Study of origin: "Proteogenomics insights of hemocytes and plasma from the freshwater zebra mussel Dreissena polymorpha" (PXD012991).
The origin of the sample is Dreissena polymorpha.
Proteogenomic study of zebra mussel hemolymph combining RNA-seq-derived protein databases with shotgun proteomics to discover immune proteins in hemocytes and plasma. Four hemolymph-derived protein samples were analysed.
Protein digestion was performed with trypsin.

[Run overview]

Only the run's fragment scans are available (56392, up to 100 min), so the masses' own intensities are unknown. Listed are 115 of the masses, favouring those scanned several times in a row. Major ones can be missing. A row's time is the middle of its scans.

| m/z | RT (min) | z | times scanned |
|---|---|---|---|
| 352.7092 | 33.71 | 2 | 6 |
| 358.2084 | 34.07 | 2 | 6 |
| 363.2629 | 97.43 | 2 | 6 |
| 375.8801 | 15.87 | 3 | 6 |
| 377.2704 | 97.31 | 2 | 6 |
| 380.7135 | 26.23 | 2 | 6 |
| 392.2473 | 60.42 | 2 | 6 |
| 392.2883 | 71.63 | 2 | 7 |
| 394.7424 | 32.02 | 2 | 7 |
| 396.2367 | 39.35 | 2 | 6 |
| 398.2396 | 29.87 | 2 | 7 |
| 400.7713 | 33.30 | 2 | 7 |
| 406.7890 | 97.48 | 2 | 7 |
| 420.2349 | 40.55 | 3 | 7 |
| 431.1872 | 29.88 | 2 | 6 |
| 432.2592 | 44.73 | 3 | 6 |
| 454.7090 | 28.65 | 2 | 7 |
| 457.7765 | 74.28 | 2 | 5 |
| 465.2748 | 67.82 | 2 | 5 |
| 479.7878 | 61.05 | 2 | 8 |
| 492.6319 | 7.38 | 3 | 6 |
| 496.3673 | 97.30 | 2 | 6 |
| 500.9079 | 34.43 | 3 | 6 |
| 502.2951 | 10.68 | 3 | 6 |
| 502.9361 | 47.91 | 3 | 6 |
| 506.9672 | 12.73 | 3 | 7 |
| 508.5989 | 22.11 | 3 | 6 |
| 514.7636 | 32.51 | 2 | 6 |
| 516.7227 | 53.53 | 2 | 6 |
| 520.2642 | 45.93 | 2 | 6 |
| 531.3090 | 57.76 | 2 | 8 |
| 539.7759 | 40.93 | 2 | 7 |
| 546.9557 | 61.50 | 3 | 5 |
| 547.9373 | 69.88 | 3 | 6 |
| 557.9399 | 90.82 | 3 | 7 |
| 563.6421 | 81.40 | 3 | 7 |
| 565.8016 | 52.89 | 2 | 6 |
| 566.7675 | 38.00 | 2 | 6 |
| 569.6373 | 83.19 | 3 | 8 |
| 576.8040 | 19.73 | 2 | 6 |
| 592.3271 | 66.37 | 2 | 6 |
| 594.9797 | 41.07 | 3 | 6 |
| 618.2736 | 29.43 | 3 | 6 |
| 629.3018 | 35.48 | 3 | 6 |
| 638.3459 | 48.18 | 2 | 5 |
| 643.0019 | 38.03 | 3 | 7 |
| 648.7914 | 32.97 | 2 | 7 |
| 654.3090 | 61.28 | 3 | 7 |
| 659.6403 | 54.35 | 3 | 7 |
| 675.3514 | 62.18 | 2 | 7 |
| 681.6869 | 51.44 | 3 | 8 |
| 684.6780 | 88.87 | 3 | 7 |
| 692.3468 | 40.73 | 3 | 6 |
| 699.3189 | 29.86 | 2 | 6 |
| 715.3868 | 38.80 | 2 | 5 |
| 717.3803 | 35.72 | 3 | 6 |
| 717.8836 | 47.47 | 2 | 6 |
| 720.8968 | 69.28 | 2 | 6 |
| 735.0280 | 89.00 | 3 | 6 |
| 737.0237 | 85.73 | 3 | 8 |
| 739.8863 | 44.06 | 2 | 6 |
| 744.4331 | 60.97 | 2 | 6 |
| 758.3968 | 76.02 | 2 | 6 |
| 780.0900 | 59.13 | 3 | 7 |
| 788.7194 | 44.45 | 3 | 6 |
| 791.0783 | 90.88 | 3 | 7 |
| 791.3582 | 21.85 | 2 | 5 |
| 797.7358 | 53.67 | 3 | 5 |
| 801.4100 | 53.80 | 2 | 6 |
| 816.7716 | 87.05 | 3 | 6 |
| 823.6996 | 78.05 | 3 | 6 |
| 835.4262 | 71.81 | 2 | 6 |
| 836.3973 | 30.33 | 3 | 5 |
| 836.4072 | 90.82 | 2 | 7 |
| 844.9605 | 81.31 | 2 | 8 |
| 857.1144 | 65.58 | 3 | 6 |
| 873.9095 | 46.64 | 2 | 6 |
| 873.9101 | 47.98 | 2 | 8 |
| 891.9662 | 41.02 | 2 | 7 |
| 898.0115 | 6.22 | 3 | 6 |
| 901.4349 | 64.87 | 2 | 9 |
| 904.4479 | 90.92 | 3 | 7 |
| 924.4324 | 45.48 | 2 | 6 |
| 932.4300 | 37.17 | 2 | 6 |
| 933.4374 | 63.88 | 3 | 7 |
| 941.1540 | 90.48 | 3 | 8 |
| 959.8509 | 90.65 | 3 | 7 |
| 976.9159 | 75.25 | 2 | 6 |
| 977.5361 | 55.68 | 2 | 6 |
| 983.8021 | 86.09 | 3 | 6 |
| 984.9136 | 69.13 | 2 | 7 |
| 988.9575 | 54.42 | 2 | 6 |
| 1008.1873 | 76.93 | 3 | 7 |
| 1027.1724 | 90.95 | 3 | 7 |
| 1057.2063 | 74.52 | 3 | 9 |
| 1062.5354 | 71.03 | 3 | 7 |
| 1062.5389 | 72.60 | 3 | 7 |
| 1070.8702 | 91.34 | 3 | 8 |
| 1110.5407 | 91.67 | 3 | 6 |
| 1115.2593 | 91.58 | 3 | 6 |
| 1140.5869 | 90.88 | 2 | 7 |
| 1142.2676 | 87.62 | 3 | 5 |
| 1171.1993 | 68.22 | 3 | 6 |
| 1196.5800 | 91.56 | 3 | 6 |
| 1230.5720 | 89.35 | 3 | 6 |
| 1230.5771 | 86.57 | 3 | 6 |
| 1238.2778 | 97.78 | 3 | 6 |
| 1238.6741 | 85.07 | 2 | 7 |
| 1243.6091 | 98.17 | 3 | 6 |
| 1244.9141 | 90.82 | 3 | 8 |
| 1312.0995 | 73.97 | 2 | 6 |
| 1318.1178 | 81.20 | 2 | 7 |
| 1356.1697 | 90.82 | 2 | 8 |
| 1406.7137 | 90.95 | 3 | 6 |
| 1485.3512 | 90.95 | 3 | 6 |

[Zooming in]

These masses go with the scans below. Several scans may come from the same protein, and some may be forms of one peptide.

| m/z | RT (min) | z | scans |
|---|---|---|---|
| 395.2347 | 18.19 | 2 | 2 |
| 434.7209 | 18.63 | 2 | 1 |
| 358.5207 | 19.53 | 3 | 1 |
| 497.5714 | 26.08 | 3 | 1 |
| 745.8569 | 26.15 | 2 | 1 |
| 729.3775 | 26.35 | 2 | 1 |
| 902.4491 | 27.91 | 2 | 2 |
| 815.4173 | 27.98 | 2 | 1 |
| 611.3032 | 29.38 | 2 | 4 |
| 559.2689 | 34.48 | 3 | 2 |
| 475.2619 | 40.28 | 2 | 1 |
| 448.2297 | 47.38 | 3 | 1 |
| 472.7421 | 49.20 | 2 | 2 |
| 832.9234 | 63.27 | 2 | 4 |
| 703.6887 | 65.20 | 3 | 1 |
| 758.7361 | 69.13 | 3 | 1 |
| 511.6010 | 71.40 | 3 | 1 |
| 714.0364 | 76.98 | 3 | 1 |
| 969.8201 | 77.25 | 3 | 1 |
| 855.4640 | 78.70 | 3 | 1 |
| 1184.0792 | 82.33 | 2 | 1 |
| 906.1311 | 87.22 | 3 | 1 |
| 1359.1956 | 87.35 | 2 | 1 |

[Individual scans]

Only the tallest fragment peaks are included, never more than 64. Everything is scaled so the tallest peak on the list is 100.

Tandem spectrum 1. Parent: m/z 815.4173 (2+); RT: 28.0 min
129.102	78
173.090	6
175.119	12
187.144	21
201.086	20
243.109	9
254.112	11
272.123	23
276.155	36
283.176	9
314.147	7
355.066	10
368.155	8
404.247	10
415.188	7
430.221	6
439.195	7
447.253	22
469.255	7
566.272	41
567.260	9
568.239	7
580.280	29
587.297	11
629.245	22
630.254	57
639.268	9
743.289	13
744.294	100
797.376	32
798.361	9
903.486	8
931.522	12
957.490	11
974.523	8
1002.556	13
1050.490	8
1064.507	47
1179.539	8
Candidates, best first:
- EAAANQAASNAAIK[Carbamyl]KE	0.35
- something unlisted	0.65
From: PABC domain-containing protein (DPMN_187705, A0A9D4DR43), if the peptide is right
Assignments:
mz,ion
173.09,a2
201.09,b2
254.11,b3-H2O
272.12,b3
276.16,y2
314.15,int(ANQ)
439.20,b5-H2O
447.25,y3
568.24,b6-NH3
639.27,b7-NH3
903.49,y8
957.49,y9-NH3
974.52,y9

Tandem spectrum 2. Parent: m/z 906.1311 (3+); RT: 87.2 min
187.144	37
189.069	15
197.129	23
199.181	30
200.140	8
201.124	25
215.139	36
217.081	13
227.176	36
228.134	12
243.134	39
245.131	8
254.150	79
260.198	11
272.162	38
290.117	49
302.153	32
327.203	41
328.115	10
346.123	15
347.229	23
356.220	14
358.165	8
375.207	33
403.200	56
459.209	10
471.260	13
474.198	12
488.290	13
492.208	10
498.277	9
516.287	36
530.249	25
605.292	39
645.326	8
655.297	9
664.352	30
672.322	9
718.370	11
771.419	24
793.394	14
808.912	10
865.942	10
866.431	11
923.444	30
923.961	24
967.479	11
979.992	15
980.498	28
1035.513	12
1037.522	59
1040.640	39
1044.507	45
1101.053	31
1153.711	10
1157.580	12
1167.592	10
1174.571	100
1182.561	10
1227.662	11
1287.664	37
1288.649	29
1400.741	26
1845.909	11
Candidates, best first:
- ITGMLLEIDNSELLHMLESTESLK	0.99
From: PABC domain-containing protein (DPMN_187705, A0A9D4DR43)
Assignments:
mz,ion
187.14,a2
189.07,int(GM)
197.13,b2-H2O
199.18,int(LL-CO)
201.12,int(SL)
215.14,b2
217.08,int(SE)
227.18,int(LL)
243.13,int(LE)
245.13,int(ML)
254.15,b3-H2O
260.20,y2
272.16,b3
290.12,int(TGM)
302.15,int(GML)
347.23,y3
356.22,int(LLE)
375.21,a4
403.20,b4
488.29,a5
498.28,b5-H2O
516.29,b5
664.35,y6
793.39,y7
808.91,y14^2+
865.94,y15^2+
923.44,y16^2+
979.99,y17^2+
980.50,y17^2+ isotope
1035.51,y18-H2O^2+
1037.52,y9
1044.51,y18^2+
1101.05,y19^2+
1157.58,y20^2+
1174.57,y10
1287.66,y11
1400.74,y12
1845.91,y16

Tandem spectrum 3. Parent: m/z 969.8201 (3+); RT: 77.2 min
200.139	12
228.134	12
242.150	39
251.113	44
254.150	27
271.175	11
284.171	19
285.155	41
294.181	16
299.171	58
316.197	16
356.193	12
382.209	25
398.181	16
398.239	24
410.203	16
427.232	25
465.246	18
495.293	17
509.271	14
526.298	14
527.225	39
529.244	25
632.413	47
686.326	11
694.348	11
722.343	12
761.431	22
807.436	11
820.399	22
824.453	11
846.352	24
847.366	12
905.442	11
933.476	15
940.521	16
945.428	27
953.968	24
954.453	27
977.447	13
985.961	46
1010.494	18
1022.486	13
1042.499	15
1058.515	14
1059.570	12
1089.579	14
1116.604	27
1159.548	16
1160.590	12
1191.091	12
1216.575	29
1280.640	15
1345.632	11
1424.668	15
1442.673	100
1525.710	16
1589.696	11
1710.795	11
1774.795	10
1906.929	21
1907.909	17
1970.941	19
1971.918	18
Candidates, best first:
- ANLQIGNILPVGQM[Oxidation]PEGTIVC[Carbamidomethyl]C[Carbamidomethyl]LEHK	0.99
From: Large ribosomal subunit protein uL2 (DPMN_139097, A0A9D4G8E8)
Assignments:
mz,ion
200.14,int(NL-CO)
228.13,int(NL)
242.15,int(LQ)
254.15,int(PVG)
271.18,a3
284.17,y2
285.16,int(IGN)
299.17,b3
356.19,int(NLQ)
382.21,int(PVGQ)
398.24,int(IGNI)
410.20,b4-NH3
427.23,b4
509.27,y4-NH3
526.30,y4
529.24,int(PVGQM[Oxidation])
686.33,y5
694.35,b7-NH3
807.44,b8-NH3
824.45,b8
846.35,y6
945.43,y7
977.45,y17-NH3^2+
985.96,y17^2+
1042.50,y18^2+
1058.52,y8
1159.55,y9
1216.58,y10
1345.63,y11
1424.67,y12-H2O
1442.67,y12
1525.71,y13-CH4SO
1589.70,y13
1710.80,y15-CH4SO
1774.80,y15
1970.94,y17

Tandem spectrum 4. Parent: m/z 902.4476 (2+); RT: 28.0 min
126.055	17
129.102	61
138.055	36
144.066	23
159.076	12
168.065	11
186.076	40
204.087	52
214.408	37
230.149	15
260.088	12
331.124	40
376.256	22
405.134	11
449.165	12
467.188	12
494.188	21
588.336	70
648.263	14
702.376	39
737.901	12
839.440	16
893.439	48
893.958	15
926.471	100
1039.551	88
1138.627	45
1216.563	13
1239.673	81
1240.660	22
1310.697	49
Candidates, best first:
- ASGDYATVISHNPDTKK	0.99
From: Large ribosomal subunit protein uL2 (DPMN_139097, A0A9D4G8E8)
Assignments:
mz,ion
129.10,y1-H2O
159.08,b2
230.15,int(TK)
260.09,int(SGD)
331.12,b4
376.26,y3
494.19,b5
588.34,y5
648.26,b7-H2O
702.38,y6
839.44,y7
893.44,parent-H2O^2+
926.47,y8
1039.55,y9
1138.63,y10
1216.56,b12
1239.67,y11
1310.70,y12

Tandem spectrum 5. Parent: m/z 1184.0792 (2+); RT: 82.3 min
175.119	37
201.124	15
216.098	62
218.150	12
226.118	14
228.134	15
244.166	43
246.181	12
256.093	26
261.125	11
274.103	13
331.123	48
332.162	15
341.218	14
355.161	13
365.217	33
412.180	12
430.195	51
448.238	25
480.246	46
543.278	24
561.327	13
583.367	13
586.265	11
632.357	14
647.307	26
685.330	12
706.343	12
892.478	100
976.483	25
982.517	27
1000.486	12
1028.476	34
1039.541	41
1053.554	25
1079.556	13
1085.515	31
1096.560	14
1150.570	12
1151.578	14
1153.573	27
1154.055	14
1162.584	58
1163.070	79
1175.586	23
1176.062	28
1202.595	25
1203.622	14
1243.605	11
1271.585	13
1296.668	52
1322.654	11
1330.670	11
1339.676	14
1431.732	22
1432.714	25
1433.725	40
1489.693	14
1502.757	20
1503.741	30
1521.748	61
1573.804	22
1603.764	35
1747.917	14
Candidates, best first:
- NTDVLYSAATQYFPYAISDVK as its M+1 isotope	0.99
From: Iron-binding zinc finger CDGSH type domain-containing protein (DPMN_042799, A0A9D4D1L4)
Assignments:
mz,ion
216.10,b2
246.18,y2
331.12,b3
332.16,int(PYA)
412.18,b4-H2O
430.20,b4
448.24,y4
543.28,b5
561.33,y5
632.36,y6
647.31,int(PYAISD)
706.34,b6
892.48,y8
1039.54,y9
1202.60,y10
1330.67,y11
1431.73,y12
1502.76,y13
1573.80,y14

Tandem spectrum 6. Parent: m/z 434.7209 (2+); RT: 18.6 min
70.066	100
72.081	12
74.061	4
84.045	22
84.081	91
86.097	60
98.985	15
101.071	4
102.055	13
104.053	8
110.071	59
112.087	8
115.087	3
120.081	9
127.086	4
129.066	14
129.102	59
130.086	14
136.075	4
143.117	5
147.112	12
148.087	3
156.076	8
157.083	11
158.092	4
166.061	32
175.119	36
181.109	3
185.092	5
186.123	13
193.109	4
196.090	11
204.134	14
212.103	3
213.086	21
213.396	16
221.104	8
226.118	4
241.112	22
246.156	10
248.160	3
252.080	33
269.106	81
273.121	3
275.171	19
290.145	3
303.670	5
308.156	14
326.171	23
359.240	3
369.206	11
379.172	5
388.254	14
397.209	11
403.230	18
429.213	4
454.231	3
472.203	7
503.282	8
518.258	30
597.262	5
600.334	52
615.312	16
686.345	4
Candidates, best first:
- MHPDLAGK	0.99
From: PABC domain-containing protein (DPMN_187705, A0A9D4DR43)
Assignments:
mz,ion
70.07,imm P
84.08,imm K-NH3
86.10,imm L/I
101.07,int(AG-CO)
104.05,imm M
110.07,imm H
129.07,int(AG)
129.10,y1-H2O
130.09,y1-NH3
147.11,y1
185.09,int(PD-CO)
186.12,y2-H2O
204.13,y2
213.09,int(PD)
241.11,a2
269.11,b2
275.17,y3
326.17,int(PDL)
388.25,y4
397.21,int(PDLA)
454.23,int(PDLAG)
503.28,y5
600.33,y6

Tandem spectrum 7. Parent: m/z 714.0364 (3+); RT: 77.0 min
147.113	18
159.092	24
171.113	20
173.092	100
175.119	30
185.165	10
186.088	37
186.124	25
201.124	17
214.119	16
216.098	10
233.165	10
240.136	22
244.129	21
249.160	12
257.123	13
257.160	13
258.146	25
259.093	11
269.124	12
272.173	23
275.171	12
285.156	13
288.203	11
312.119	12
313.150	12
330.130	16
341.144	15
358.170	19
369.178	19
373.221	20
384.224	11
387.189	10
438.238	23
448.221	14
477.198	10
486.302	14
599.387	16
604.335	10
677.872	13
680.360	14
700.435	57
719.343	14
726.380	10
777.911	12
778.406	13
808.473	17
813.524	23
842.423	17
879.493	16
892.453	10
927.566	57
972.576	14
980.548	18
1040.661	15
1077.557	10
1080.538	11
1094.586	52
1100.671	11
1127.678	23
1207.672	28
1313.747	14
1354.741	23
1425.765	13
Candidates, best first:
- TAANVEEAFINTAKEIYQK	0.99
From: Ras-related protein Rab-2A (DPMN_170240, A0A9D4ICP7)
Assignments:
mz,ion
147.11,y1
173.09,b2
244.13,b3
257.12,int(AAN)
257.16,y2-H2O
258.15,y2-NH3
275.17,y2
285.16,int(ANV)
312.12,int(EEA-H2O)
330.13,int(EEA)
341.14,b4-NH3
358.17,b4
438.24,y3
477.20,int(EEAF)
604.34,y10^2+
677.87,y11^2+
680.36,y5
777.91,y13^2+
778.41,y13^2+ isotope
842.42,y14^2+
879.49,y7
980.55,y8
1077.56,y9-NH3
1094.59,y9
1207.67,y10
1354.74,y11
1425.77,y12

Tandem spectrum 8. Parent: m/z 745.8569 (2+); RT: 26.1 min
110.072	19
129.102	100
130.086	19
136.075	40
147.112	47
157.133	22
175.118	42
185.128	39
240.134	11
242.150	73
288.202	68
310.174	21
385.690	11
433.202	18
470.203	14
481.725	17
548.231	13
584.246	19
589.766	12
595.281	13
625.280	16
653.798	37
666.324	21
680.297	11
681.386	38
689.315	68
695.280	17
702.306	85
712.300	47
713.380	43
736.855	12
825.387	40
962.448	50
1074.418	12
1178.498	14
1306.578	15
Candidates, best first:
- IAGASEHLQNC[Carbamidomethyl]YK	0.99
From: DUF7789 domain-containing protein (DPMN_179135, A0A9D4EC86)
Assignments:
mz,ion
110.07,imm H
129.10,y1-H2O
130.09,y1-NH3
136.08,imm Y
147.11,y1
157.13,a2
185.13,b2
242.15,b3
310.17,y2
470.20,y3
481.73,y7^2+
584.25,y4
589.77,y9^2+
625.28,y10^2+
653.80,y11^2+
666.32,b7
680.30,y12-H2O^2+
689.32,y12^2+
695.28,y5-NH3
712.30,y5
736.86,parent-H2O^2+
825.39,y6
962.45,y7
1306.58,y11

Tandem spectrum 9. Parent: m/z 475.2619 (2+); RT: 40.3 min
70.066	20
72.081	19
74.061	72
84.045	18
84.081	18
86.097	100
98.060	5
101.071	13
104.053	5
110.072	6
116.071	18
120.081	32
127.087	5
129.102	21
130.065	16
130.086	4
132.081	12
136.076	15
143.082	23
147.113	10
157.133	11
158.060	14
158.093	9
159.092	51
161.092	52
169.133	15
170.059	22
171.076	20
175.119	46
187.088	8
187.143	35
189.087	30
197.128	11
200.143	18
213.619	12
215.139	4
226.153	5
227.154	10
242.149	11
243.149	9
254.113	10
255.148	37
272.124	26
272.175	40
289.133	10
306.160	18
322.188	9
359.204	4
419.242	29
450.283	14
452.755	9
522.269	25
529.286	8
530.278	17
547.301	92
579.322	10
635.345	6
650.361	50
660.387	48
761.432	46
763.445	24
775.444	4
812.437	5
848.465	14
Candidates, best first:
- TSTIQIMR	0.99
From: 60S ribosomal protein L18a (DPMN_117837, A0A9D4GGG1)
Assignments:
mz,ion
74.06,a1
84.05,imm Q-NH3
86.10,imm L/I
101.07,imm Q
104.05,imm M
158.09,y1-NH3
161.09,a2
171.08,b2-H2O
175.12,y1
187.14,int(TI-CO)
189.09,b2
197.13,int(TI-H2O)
215.14,int(TI)
242.15,int(IQ)
272.12,b3-H2O
289.13,y2-NH3
306.16,y2
419.24,y3
530.28,y4-NH3
547.30,y4
660.39,y5
761.43,y6
848.47,y7

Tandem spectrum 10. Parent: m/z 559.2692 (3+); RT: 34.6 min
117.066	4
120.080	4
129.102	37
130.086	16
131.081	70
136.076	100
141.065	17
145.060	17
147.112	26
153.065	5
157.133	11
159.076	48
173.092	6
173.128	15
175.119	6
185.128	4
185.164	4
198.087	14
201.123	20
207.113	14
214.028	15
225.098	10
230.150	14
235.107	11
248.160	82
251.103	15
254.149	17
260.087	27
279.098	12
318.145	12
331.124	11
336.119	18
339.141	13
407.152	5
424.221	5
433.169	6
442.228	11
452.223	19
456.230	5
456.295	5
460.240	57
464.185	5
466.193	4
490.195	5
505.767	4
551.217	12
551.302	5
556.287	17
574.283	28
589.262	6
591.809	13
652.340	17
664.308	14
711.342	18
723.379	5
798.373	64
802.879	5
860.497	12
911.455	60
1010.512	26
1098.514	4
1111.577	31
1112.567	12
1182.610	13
Against scan 4, this peptide measures about 128.09 Da lighter. The peaks in common include that scan's b2 and b4. Moved by the same mass: scan 4's y3 to 248.16 (y2 here), y5 to 460.24 (y4 here), y6 to 574.28 (y5 here), y7 to 711.34 (y6 here), y8 to 798.37 (y7 here).
Candidates, best first:
- ASGDYATVISHNPDTK	0.99
From: Large ribosomal subunit protein uL2 (DPMN_139097, A0A9D4G8E8)
Assignments:
mz,ion
117.07,int(SG-CO)
129.10,y1-H2O
130.09,y1-NH3
131.08,a2
136.08,imm Y
141.07,b2-H2O
145.06,int(SG)
147.11,y1
159.08,b2
173.09,y3-H2O^2+
173.13,int(TV-CO)
198.09,b3-H2O
201.12,int(TV)
207.11,int(YA-CO)
225.10,int(SH)
230.15,y2-H2O
235.11,int(YA)
248.16,y2
251.10,int(DY-CO)
260.09,int(SGD)
279.10,int(DY)
331.12,b4
336.12,int(GDY)
339.14,int(SHN)
442.23,y4-H2O
452.22,int(ISHN)
456.23,y8^2+
460.24,y4
464.19,int(HNPD)
505.77,y9^2+
556.29,y10^2+
574.28,y5
591.81,y11^2+
711.34,y6
798.37,y7
802.88,y15^2+
911.46,y8
1111.58,y10
1182.61,y11

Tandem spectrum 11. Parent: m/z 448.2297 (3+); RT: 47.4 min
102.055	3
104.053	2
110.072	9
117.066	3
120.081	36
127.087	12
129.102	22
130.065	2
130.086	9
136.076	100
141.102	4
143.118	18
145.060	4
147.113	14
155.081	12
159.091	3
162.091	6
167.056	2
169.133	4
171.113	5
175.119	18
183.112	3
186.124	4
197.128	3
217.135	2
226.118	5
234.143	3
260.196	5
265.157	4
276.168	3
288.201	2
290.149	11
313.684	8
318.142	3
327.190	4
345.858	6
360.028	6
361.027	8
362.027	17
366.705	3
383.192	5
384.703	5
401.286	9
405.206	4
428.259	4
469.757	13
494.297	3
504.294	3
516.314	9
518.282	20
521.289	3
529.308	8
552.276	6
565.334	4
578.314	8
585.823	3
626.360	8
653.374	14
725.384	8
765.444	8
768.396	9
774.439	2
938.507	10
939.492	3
Candidates, best first:
- SGYPGLDHDIIR	0.99
From: RNA-binding protein 15 (DPMN_004839, A0A9D4MTE4)
Assignments:
mz,ion
110.07,imm H
117.07,a2
127.09,int(PG-CO)
136.08,imm Y
143.12,int(GL-CO)
145.06,b2
155.08,int(PG)
171.11,int(GL)
175.12,y1
288.20,y2
318.14,int(GYP)
327.19,y5^2+
345.86,y9^3+
383.19,int(PGLD)
384.70,y6^2+
401.29,y3
469.76,y8^2+
516.31,y4
518.28,y9^2+
653.37,y5
768.40,y6
938.51,y8

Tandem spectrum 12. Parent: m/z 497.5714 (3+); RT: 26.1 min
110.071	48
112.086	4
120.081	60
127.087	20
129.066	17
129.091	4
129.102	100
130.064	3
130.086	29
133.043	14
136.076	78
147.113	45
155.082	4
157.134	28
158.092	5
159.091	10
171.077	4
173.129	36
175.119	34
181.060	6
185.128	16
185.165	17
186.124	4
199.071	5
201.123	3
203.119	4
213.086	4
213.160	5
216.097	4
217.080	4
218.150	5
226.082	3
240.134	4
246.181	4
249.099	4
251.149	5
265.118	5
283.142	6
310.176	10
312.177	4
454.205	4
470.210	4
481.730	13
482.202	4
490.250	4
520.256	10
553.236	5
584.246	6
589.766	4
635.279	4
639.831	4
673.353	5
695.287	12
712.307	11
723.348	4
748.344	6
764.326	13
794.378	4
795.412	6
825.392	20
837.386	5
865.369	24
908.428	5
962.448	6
Same neutral mass as scan 8, at another charge and at about the same time. Recurring here: that scan's y2, y3, y4, y5, y6, y7, y7^2+ and y9^2+.
Candidates, best first:
- IAGASEHLQNC[Carbamidomethyl]YK	0.99
From: DUF7789 domain-containing protein (DPMN_179135, A0A9D4EC86)
Assignments:
mz,ion
110.07,imm H
129.10,y1-H2O
130.09,y1-NH3
133.04,imm C(cam)
136.08,imm Y
147.11,y1
157.13,a2
185.13,b2
216.10,int(GAS)
310.18,y2
470.21,y3
481.73,y7^2+
584.25,y4
589.77,y9^2+
695.29,y5-NH3
712.31,y5
825.39,y6
962.45,y7

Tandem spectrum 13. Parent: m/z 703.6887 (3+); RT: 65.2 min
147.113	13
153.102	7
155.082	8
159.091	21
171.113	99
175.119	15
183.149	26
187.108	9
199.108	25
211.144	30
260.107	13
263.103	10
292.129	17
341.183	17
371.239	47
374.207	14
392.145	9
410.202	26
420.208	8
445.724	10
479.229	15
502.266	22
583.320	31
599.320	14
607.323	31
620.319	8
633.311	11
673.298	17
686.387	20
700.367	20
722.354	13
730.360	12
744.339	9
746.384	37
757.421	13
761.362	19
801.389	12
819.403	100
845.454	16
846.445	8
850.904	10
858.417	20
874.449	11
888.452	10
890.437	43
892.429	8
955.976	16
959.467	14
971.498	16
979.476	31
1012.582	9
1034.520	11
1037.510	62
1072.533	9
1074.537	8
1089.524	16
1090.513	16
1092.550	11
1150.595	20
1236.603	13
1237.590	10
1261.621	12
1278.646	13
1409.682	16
Candidates, best first:
- TPPLYQMQIFAPDKC[Carbamidomethyl]TAK	0.99
From: 60S ribosomal protein L18a (DPMN_117837, A0A9D4GGG1)
Assignments:
mz,ion
147.11,y1
171.11,a2
183.15,int(PL-CO)
199.11,b2
211.14,int(PL)
260.11,int(QM)
292.13,int(YQ)
341.18,int(PDK)
374.21,int(PLY)
410.20,y7^2+
445.72,y8^2+
479.23,y4
502.27,int(PLYQ)
599.32,int(PPLYQ)
607.32,y5
633.31,int(PLYQM)
673.30,int(PDKC[Carbamidomethyl]TA)
700.37,b6
722.35,y6
730.36,int(PPLYQM)
761.36,int(PLYQMQ)
801.39,y7-H2O
819.40,y7
850.90,y14^2+
890.44,y8
955.98,y16^2+
959.47,b8
1037.51,y9
1150.60,y10
1261.62,y11-NH3
1278.65,y11
1409.68,y12
Probably mixed in: AVFDEVYPDPVR (2+, m/z 703.85): y1 175.12, y3 371.24, y5 583.32, y6 746.38, y7 845.45, y9 1089.52

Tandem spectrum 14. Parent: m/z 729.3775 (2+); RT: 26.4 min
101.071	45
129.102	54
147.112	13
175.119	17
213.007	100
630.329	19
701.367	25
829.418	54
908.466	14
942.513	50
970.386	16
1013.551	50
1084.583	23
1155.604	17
Candidates, best first:
- SSQAAALQAGQAQAR	0.99
From: Pericentriolar material 1 protein C-terminal domain-containing protein (DPMN_103129, A0A9D4H7B7)
Assignments:
mz,ion
101.07,imm Q
175.12,y1
630.33,y6
701.37,y7
829.42,y8
942.51,y9
1013.55,y10
1084.58,y11
1155.60,y12

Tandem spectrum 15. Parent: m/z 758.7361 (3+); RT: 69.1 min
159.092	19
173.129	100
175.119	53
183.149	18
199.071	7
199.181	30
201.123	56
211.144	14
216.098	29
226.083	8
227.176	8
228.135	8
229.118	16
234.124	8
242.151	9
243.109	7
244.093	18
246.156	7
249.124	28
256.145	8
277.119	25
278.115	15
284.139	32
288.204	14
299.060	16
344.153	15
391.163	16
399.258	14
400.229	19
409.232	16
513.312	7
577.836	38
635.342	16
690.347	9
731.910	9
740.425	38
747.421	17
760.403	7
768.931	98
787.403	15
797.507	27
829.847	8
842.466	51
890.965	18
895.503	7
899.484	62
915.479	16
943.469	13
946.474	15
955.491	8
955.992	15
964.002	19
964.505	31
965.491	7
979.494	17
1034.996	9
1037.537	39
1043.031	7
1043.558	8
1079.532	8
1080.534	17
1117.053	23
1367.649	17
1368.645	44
Candidates, best first:
- SIFENFGPIDEIDIKRPQR	0.99
From: RNA-binding protein 15 (DPMN_004839, A0A9D4MTE4)
Assignments:
mz,ion
173.13,a2
175.12,y1
183.15,int(PI-CO)
201.12,b2
211.14,int(PI)
216.10,int(EN-CO)
226.08,int(EN-H2O)
229.12,int(ID)
244.09,int(EN)
249.12,int(FE-CO)
277.12,int(FE)
391.16,int(FEN)
399.26,y6^2+
400.23,y3
513.31,y8^2+
577.84,y9^2+
635.34,y10^2+
731.91,y12-NH3^2+
740.43,y12^2+
760.40,y13-NH3^2+
768.93,y13^2+
797.51,y6
842.47,y14^2+
890.97,y15-NH3^2+
895.50,y7-NH3
899.48,y15^2+
955.49,y16-NH3^2+
955.99,y16-NH3^2+ isotope
964.00,y16^2+
964.51,y16^2+ isotope
1037.54,y17^2+

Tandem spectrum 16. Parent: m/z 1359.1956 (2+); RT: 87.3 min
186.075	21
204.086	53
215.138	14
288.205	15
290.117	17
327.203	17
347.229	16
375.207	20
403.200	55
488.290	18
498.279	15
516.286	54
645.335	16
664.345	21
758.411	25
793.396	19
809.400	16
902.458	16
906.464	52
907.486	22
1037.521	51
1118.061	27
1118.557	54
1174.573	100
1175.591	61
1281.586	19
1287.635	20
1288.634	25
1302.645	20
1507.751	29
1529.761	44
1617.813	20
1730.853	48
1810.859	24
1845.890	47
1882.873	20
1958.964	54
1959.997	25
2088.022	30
Candidates, best first:
- ITGMLLEIDNSELLHMLESTESLK as its M+1 isotope	0.99
From: PABC domain-containing protein (DPMN_187705, A0A9D4DR43)
Assignments:
mz,ion
215.14,b2
290.12,int(TGM)
347.23,y3
375.21,a4
403.20,b4
488.29,a5
498.28,b5-H2O
516.29,b5
664.35,y6
758.41,b7
793.40,y7
906.46,y8
1037.52,y9
1174.57,y10
1529.76,y13
1730.85,y15
1845.89,y16
1958.96,y17
2088.02,y18

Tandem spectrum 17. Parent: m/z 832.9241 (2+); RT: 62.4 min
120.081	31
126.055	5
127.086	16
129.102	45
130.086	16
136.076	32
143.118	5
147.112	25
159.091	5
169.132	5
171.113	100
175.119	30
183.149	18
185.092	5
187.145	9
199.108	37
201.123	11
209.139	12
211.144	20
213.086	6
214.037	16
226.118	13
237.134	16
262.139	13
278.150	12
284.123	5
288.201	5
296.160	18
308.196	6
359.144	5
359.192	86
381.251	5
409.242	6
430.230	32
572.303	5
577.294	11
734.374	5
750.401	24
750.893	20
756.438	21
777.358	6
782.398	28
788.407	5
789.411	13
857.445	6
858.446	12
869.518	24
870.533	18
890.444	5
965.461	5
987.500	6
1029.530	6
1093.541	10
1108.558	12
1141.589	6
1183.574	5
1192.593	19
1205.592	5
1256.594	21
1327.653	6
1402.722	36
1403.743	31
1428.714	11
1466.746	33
Against scan 13, the neutral mass is about 444.21 Da lighter. Recurring here: that scan's b2 and y1. Shifted by that mass: scan 13's y12 to 965.46 (y8 here).
Candidates, best first:
- TPPLYQM[Oxidation]QIFAPDK	0.99
From: 60S ribosomal protein L18a (DPMN_117837, A0A9D4GGG1)
Assignments:
mz,ion
120.08,imm F
129.10,y1-H2O
130.09,y1-NH3
136.08,imm Y
147.11,y1
171.11,a2
183.15,int(PL-CO)
185.09,int(PD-CO)
199.11,b2
211.14,int(PL)
213.09,int(PD)
262.14,y2
278.15,b3-H2O
284.12,int(APD)
296.16,b3
308.20,int(PPL)
359.19,y3
381.25,a4
409.24,b4
430.23,y4
572.30,b5
577.29,y5
750.40,y13-CH4SO^2+
777.36,int(PLYQM[Oxidation]Q)
782.40,y13^2+
965.46,y8
1029.53,y9-CH4SO
1093.54,y9
1192.59,y10-CH4SO
1256.59,y10
1466.75,y12

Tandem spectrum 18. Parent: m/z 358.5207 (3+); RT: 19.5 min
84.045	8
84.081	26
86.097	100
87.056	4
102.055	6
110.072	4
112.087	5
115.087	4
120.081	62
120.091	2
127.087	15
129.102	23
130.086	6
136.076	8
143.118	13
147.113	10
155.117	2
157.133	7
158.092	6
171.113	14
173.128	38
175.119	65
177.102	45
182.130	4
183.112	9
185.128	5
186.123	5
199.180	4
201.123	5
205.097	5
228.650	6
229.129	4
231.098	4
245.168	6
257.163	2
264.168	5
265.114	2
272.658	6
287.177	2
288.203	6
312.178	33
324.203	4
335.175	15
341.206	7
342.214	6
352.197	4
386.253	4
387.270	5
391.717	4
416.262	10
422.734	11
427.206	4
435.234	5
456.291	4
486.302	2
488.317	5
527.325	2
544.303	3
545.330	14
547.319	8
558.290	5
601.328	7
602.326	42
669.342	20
Candidates, best first:
- GFSLGGKDHR	0.99
From: RNA-binding protein 15 (DPMN_004839, A0A9D4MTE4)
Assignments:
mz,ion
84.08,imm K-NH3
86.10,imm L/I
110.07,imm H
112.09,imm R-NH3
120.08,imm F
143.12,int(LG-CO)
158.09,y1-NH3
171.11,int(LG)
173.13,int(SL-CO)
175.12,y1
177.10,a2
183.11,int(SL-H2O)
186.12,int(GK)
201.12,int(SL)
205.10,b2
312.18,y2
335.18,y6^2+
391.72,y7^2+
427.21,y3
435.23,y8^2+
669.34,y6

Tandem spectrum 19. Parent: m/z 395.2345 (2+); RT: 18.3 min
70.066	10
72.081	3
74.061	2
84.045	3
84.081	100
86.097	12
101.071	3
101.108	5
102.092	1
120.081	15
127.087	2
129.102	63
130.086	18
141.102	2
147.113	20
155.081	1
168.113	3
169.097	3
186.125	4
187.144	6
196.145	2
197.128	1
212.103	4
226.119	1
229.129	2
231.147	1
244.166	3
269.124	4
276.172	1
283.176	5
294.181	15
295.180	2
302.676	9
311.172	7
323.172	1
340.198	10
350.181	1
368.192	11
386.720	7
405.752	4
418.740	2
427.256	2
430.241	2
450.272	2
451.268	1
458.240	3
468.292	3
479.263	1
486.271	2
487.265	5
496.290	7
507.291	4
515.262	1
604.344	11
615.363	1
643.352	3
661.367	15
Candidates, best first:
- KGPGGVFK	0.99
From: Large ribosomal subunit protein uL2 (DPMN_139097, A0A9D4G8E8)
Assignments:
mz,ion
70.07,imm P
72.08,imm V
84.08,imm K-NH3
101.11,a1
120.08,imm F
129.10,y1-H2O
130.09,y1-NH3
147.11,y1
168.11,b2-H2O
169.10,b2-NH3
186.13,b2
212.10,int(GPG)
269.12,int(GPGG)
276.17,y2-H2O
283.18,b3
294.18,y2
302.68,y6^2+
311.17,int(PGGV)
323.17,b4-NH3
340.20,b4
386.72,parent-NH3^2+
450.27,y4
458.24,int(PGGVF)
468.29,a6
479.26,b6-NH3
496.29,b6
507.29,y5
604.34,y6
615.36,a7
643.35,b7
661.37,y7

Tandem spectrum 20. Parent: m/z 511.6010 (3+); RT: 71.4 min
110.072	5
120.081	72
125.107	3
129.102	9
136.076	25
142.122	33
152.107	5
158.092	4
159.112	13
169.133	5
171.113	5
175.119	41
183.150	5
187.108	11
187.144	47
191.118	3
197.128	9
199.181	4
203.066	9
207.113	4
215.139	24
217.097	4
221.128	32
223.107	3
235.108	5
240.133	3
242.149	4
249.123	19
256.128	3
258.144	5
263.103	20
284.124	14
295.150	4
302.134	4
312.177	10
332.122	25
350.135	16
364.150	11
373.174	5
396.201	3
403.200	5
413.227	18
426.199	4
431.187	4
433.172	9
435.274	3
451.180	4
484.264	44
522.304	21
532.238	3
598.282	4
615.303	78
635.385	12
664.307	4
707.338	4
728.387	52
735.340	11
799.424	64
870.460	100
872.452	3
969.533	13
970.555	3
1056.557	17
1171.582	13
Candidates, best first:
- ITFDSVAAIMATHR	0.99
From: Eukaryotic translation initiation factor 3 subunit K (DPMN_090317, A0A9D4QY44)
Assignments:
mz,ion
110.07,imm H
120.08,imm F
158.09,y1-NH3
159.11,int(SV-CO)
171.11,int(VA)
175.12,y1
187.11,int(SV)
187.14,a2
197.13,b2-H2O
203.07,int(DS)
207.11,y3^2+
215.14,b2
221.13,int(TF-CO)
235.11,int(FD-CO)
240.13,int(SVA-H2O)
242.15,int(VAA)
249.12,int(TF)
258.14,int(SVA)
263.10,int(FD)
284.12,int(DSV-H2O)
295.15,y2-NH3
302.13,int(DSV)
312.18,y2
332.12,int(FDS-H2O)
350.14,int(FDS)
364.15,int(TFD)
373.17,int(DSVA)
396.20,y3-NH3
413.23,y3
451.18,int(TFDS)
484.26,y4
598.28,y5-NH3
615.30,y5
728.39,y6
799.42,y7
870.46,y8
969.53,y9
1056.56,y10
1171.58,y11

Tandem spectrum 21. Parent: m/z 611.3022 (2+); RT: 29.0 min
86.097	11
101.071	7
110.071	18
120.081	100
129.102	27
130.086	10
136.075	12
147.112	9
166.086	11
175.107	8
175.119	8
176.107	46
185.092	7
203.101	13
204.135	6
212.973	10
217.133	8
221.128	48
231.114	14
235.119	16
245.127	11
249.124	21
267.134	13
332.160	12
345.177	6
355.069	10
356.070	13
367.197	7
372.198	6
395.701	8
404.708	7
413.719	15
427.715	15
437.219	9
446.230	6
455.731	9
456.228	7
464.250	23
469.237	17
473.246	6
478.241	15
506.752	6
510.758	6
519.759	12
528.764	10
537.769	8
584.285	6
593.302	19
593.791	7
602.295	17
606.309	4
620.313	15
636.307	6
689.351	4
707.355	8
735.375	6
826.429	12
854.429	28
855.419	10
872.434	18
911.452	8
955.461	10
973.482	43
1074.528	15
Candidates, best first:
- FTTNRPHTTF	0.99
From: 60S ribosomal protein L18a (DPMN_117837, A0A9D4GGG1)
Assignments:
mz,ion
110.07,imm H
120.08,imm F
166.09,y1
175.11,int(TT-CO)
185.09,int(TT-H2O)
203.10,int(TT)
221.13,a2
231.11,b2-H2O
235.12,int(PH)
249.12,b2
267.13,y2
332.16,b3-H2O
372.20,int(TNR)
427.72,b7^2+
469.24,b8-H2O^2+
473.25,int(TTNR)
478.24,b8^2+
519.76,b9-H2O^2+
528.76,b9^2+
537.77,y9^2+
584.29,y5-H2O
602.30,y5
620.31,b5
826.43,a7
854.43,b7
855.42,y7-NH3
872.43,y7
955.46,b8
973.48,y8
1074.53,y9

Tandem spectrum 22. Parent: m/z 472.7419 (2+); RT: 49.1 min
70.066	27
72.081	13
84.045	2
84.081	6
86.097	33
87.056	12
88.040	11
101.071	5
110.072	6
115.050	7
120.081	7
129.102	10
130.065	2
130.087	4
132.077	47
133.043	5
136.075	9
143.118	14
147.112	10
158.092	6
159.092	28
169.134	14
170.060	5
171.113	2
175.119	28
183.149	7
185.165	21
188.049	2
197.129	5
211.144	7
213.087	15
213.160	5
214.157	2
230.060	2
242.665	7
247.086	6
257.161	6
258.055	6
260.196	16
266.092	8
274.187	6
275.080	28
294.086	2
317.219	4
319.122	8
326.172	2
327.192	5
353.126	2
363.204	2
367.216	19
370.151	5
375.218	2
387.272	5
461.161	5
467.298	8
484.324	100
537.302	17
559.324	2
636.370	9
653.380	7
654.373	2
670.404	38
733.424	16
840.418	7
Candidates, best first:
- NC[Carbamidomethyl]WPIVR	0.99
From: Large ribosomal subunit protein uL2 (DPMN_139097, A0A9D4G8E8)
Assignments:
mz,ion
70.07,imm P
72.08,imm V
86.10,imm L/I
87.06,a1
133.04,imm C(cam)
158.09,y1-NH3
159.09,imm W
175.12,y1
183.15,int(PI-CO)
211.14,int(PI)
242.67,y4^2+
247.09,a2
257.16,y2-NH3
258.06,b2-NH3
274.19,y2
275.08,b2
327.19,y5-NH3^2+
387.27,y3
461.16,b3
467.30,y4-NH3
484.32,y4
653.38,y5-NH3
670.40,y5
Probably mixed in: LVPVGYGIK (2+, m/z 473.29): y1 147.11, b2 213.16, y2 260.20, y3 317.22, y5 537.30, y6 636.37, y7 733.42

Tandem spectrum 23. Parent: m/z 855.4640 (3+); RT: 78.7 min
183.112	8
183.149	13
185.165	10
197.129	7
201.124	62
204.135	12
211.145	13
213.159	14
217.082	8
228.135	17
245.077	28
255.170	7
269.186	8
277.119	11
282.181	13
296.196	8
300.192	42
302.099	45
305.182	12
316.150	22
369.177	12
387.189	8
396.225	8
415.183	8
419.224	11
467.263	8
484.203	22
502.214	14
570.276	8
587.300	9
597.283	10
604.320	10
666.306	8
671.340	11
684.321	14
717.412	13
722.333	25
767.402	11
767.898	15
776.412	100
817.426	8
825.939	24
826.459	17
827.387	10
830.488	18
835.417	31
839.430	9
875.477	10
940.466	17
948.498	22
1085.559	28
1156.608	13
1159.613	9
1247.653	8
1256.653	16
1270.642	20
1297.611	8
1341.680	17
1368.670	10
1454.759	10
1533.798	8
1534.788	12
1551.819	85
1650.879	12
Candidates, best first:
- SLDEGLSIVVPLANAHLISSENTGK	0.90
From: Transmembrane protein 43 (DPMN_121041, A0A9D4JT86)
Assignments:
mz,ion
183.11,b2-H2O
183.15,int(PL-CO)
185.17,int(IV-CO)
197.13,int(VP)
201.12,b2
204.14,y2
211.15,int(PL)
213.16,int(IV)
217.08,int(SE)
245.08,int(DE)
282.18,int(PLA)
296.20,int(VVP)
300.19,int(SIV)
302.10,int(DEG)
305.18,y3
316.15,b3
387.19,int(EGLS)
396.23,int(PLAN)
415.18,int(LDEG)
419.22,y4
467.26,int(PLANA)
484.20,b5-H2O
502.21,b5
597.28,b6-H2O
604.32,int(PLANAH)
671.34,y13^2+
684.32,b7-H2O
722.33,y7
767.40,y15-H2O^2+
767.90,y15-NH3^2+
776.41,y15^2+
817.43,y16-NH3^2+
825.94,y16^2+
835.42,y8
875.48,y17^2+
948.50,y9
1085.56,y10
1156.61,y11
1270.64,y12
1341.68,y13
1454.76,y14
1533.80,y15-H2O
1534.79,y15-NH3
1551.82,y15
1650.88,y16

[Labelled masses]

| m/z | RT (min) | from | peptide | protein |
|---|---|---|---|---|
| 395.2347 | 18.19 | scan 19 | KGPGGVFK | Large ribosomal subunit protein uL2 (A0A9D4G8E8) |
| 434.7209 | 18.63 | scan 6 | MHPDLAGK | PABC domain-containing protein (A0A9D4DR43) |
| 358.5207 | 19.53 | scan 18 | GFSLGGKDHR | RNA-binding protein 15 (A0A9D4MTE4) |
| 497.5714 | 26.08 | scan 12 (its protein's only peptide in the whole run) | IAGASEHLQNC[Carbamidomethyl]YK | DUF7789 domain-containing protein (A0A9D4EC86) (rests on one peptide) |
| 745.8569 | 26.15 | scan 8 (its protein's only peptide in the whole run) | IAGASEHLQNC[Carbamidomethyl]YK | DUF7789 domain-containing protein (A0A9D4EC86) (rests on one peptide) |
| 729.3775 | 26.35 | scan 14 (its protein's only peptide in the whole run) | SSQAAALQAGQAQAR | Pericentriolar material 1 protein C-terminal domain-containing protein (A0A9D4H7B7) (rests on one peptide) |
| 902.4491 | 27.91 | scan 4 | ASGDYATVISHNPDTKK | Large ribosomal subunit protein uL2 (A0A9D4G8E8) |
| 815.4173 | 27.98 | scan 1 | EAAANQAASNAAIK[Carbamyl]KE (only a guess) | PABC domain-containing protein (A0A9D4DR43), if the peptide is right |
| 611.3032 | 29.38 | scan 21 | FTTNRPHTTF | 60S ribosomal protein L18a (A0A9D4GGG1) |
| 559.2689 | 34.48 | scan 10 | ASGDYATVISHNPDTK | Large ribosomal subunit protein uL2 (A0A9D4G8E8) |
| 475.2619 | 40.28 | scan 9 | TSTIQIMR | 60S ribosomal protein L18a (A0A9D4GGG1) |
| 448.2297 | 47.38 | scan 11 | SGYPGLDHDIIR | RNA-binding protein 15 (A0A9D4MTE4) |
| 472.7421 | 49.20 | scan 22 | NC[Carbamidomethyl]WPIVR | Large ribosomal subunit protein uL2 (A0A9D4G8E8) |
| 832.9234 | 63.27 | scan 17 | TPPLYQM[Oxidation]QIFAPDK | 60S ribosomal protein L18a (A0A9D4GGG1) |
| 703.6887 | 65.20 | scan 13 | TPPLYQMQIFAPDKC[Carbamidomethyl]TAK | 60S ribosomal protein L18a (A0A9D4GGG1) |
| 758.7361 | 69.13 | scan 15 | SIFENFGPIDEIDIKRPQR | RNA-binding protein 15 (A0A9D4MTE4) |
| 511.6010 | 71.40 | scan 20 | ITFDSVAAIMATHR | Eukaryotic translation initiation factor 3 subunit K (A0A9D4QY44) |
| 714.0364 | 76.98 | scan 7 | TAANVEEAFINTAKEIYQK | Ras-related protein Rab-2A (A0A9D4ICP7) |
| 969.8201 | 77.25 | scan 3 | ANLQIGNILPVGQM[Oxidation]PEGTIVC[Carbamidomethyl]C[Carbamidomethyl]LEHK | Large ribosomal subunit protein uL2 (A0A9D4G8E8) |
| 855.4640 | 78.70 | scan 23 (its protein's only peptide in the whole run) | SLDEGLSIVVPLANAHLISSENTGK | Transmembrane protein 43 (A0A9D4JT86) (rests on one peptide) |
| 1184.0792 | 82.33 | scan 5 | NTDVLYSAATQYFPYAISDVK as its M+1 isotope | Iron-binding zinc finger CDGSH type domain-containing protein (A0A9D4D1L4) |
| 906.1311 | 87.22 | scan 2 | ITGMLLEIDNSELLHMLESTESLK | PABC domain-containing protein (A0A9D4DR43) |
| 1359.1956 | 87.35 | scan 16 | ITGMLLEIDNSELLHMLESTESLK as its M+1 isotope | PABC domain-containing protein (A0A9D4DR43) |

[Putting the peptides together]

- Scans 2, 6 and 16: 2 peptides of PABC domain-containing protein (DPMN_187705, A0A9D4DR43). These scans cover residues 73-104 of its 136 residues. Scan 1 may belong here too.
- Scans 3, 4, 10, 19 and 22: 5 peptides of Large ribosomal subunit protein uL2 (DPMN_139097, A0A9D4G8E8). These scans cover residues 10-17, 94-119, 129-145 and 194-200 of its 259 residues.
- Scans 9, 13, 17 and 21: 4 peptides of 60S ribosomal protein L18a (DPMN_117837, A0A9D4GGG1). These scans cover residues 24-41, 121-128 and 167-176 of its 176 residues.
- Scans 11, 15 and 18: 3 peptides of RNA-binding protein 15 (DPMN_004839, A0A9D4MTE4). These scans cover residues 18-29, 284-302 and 404-413 of its 721 residues.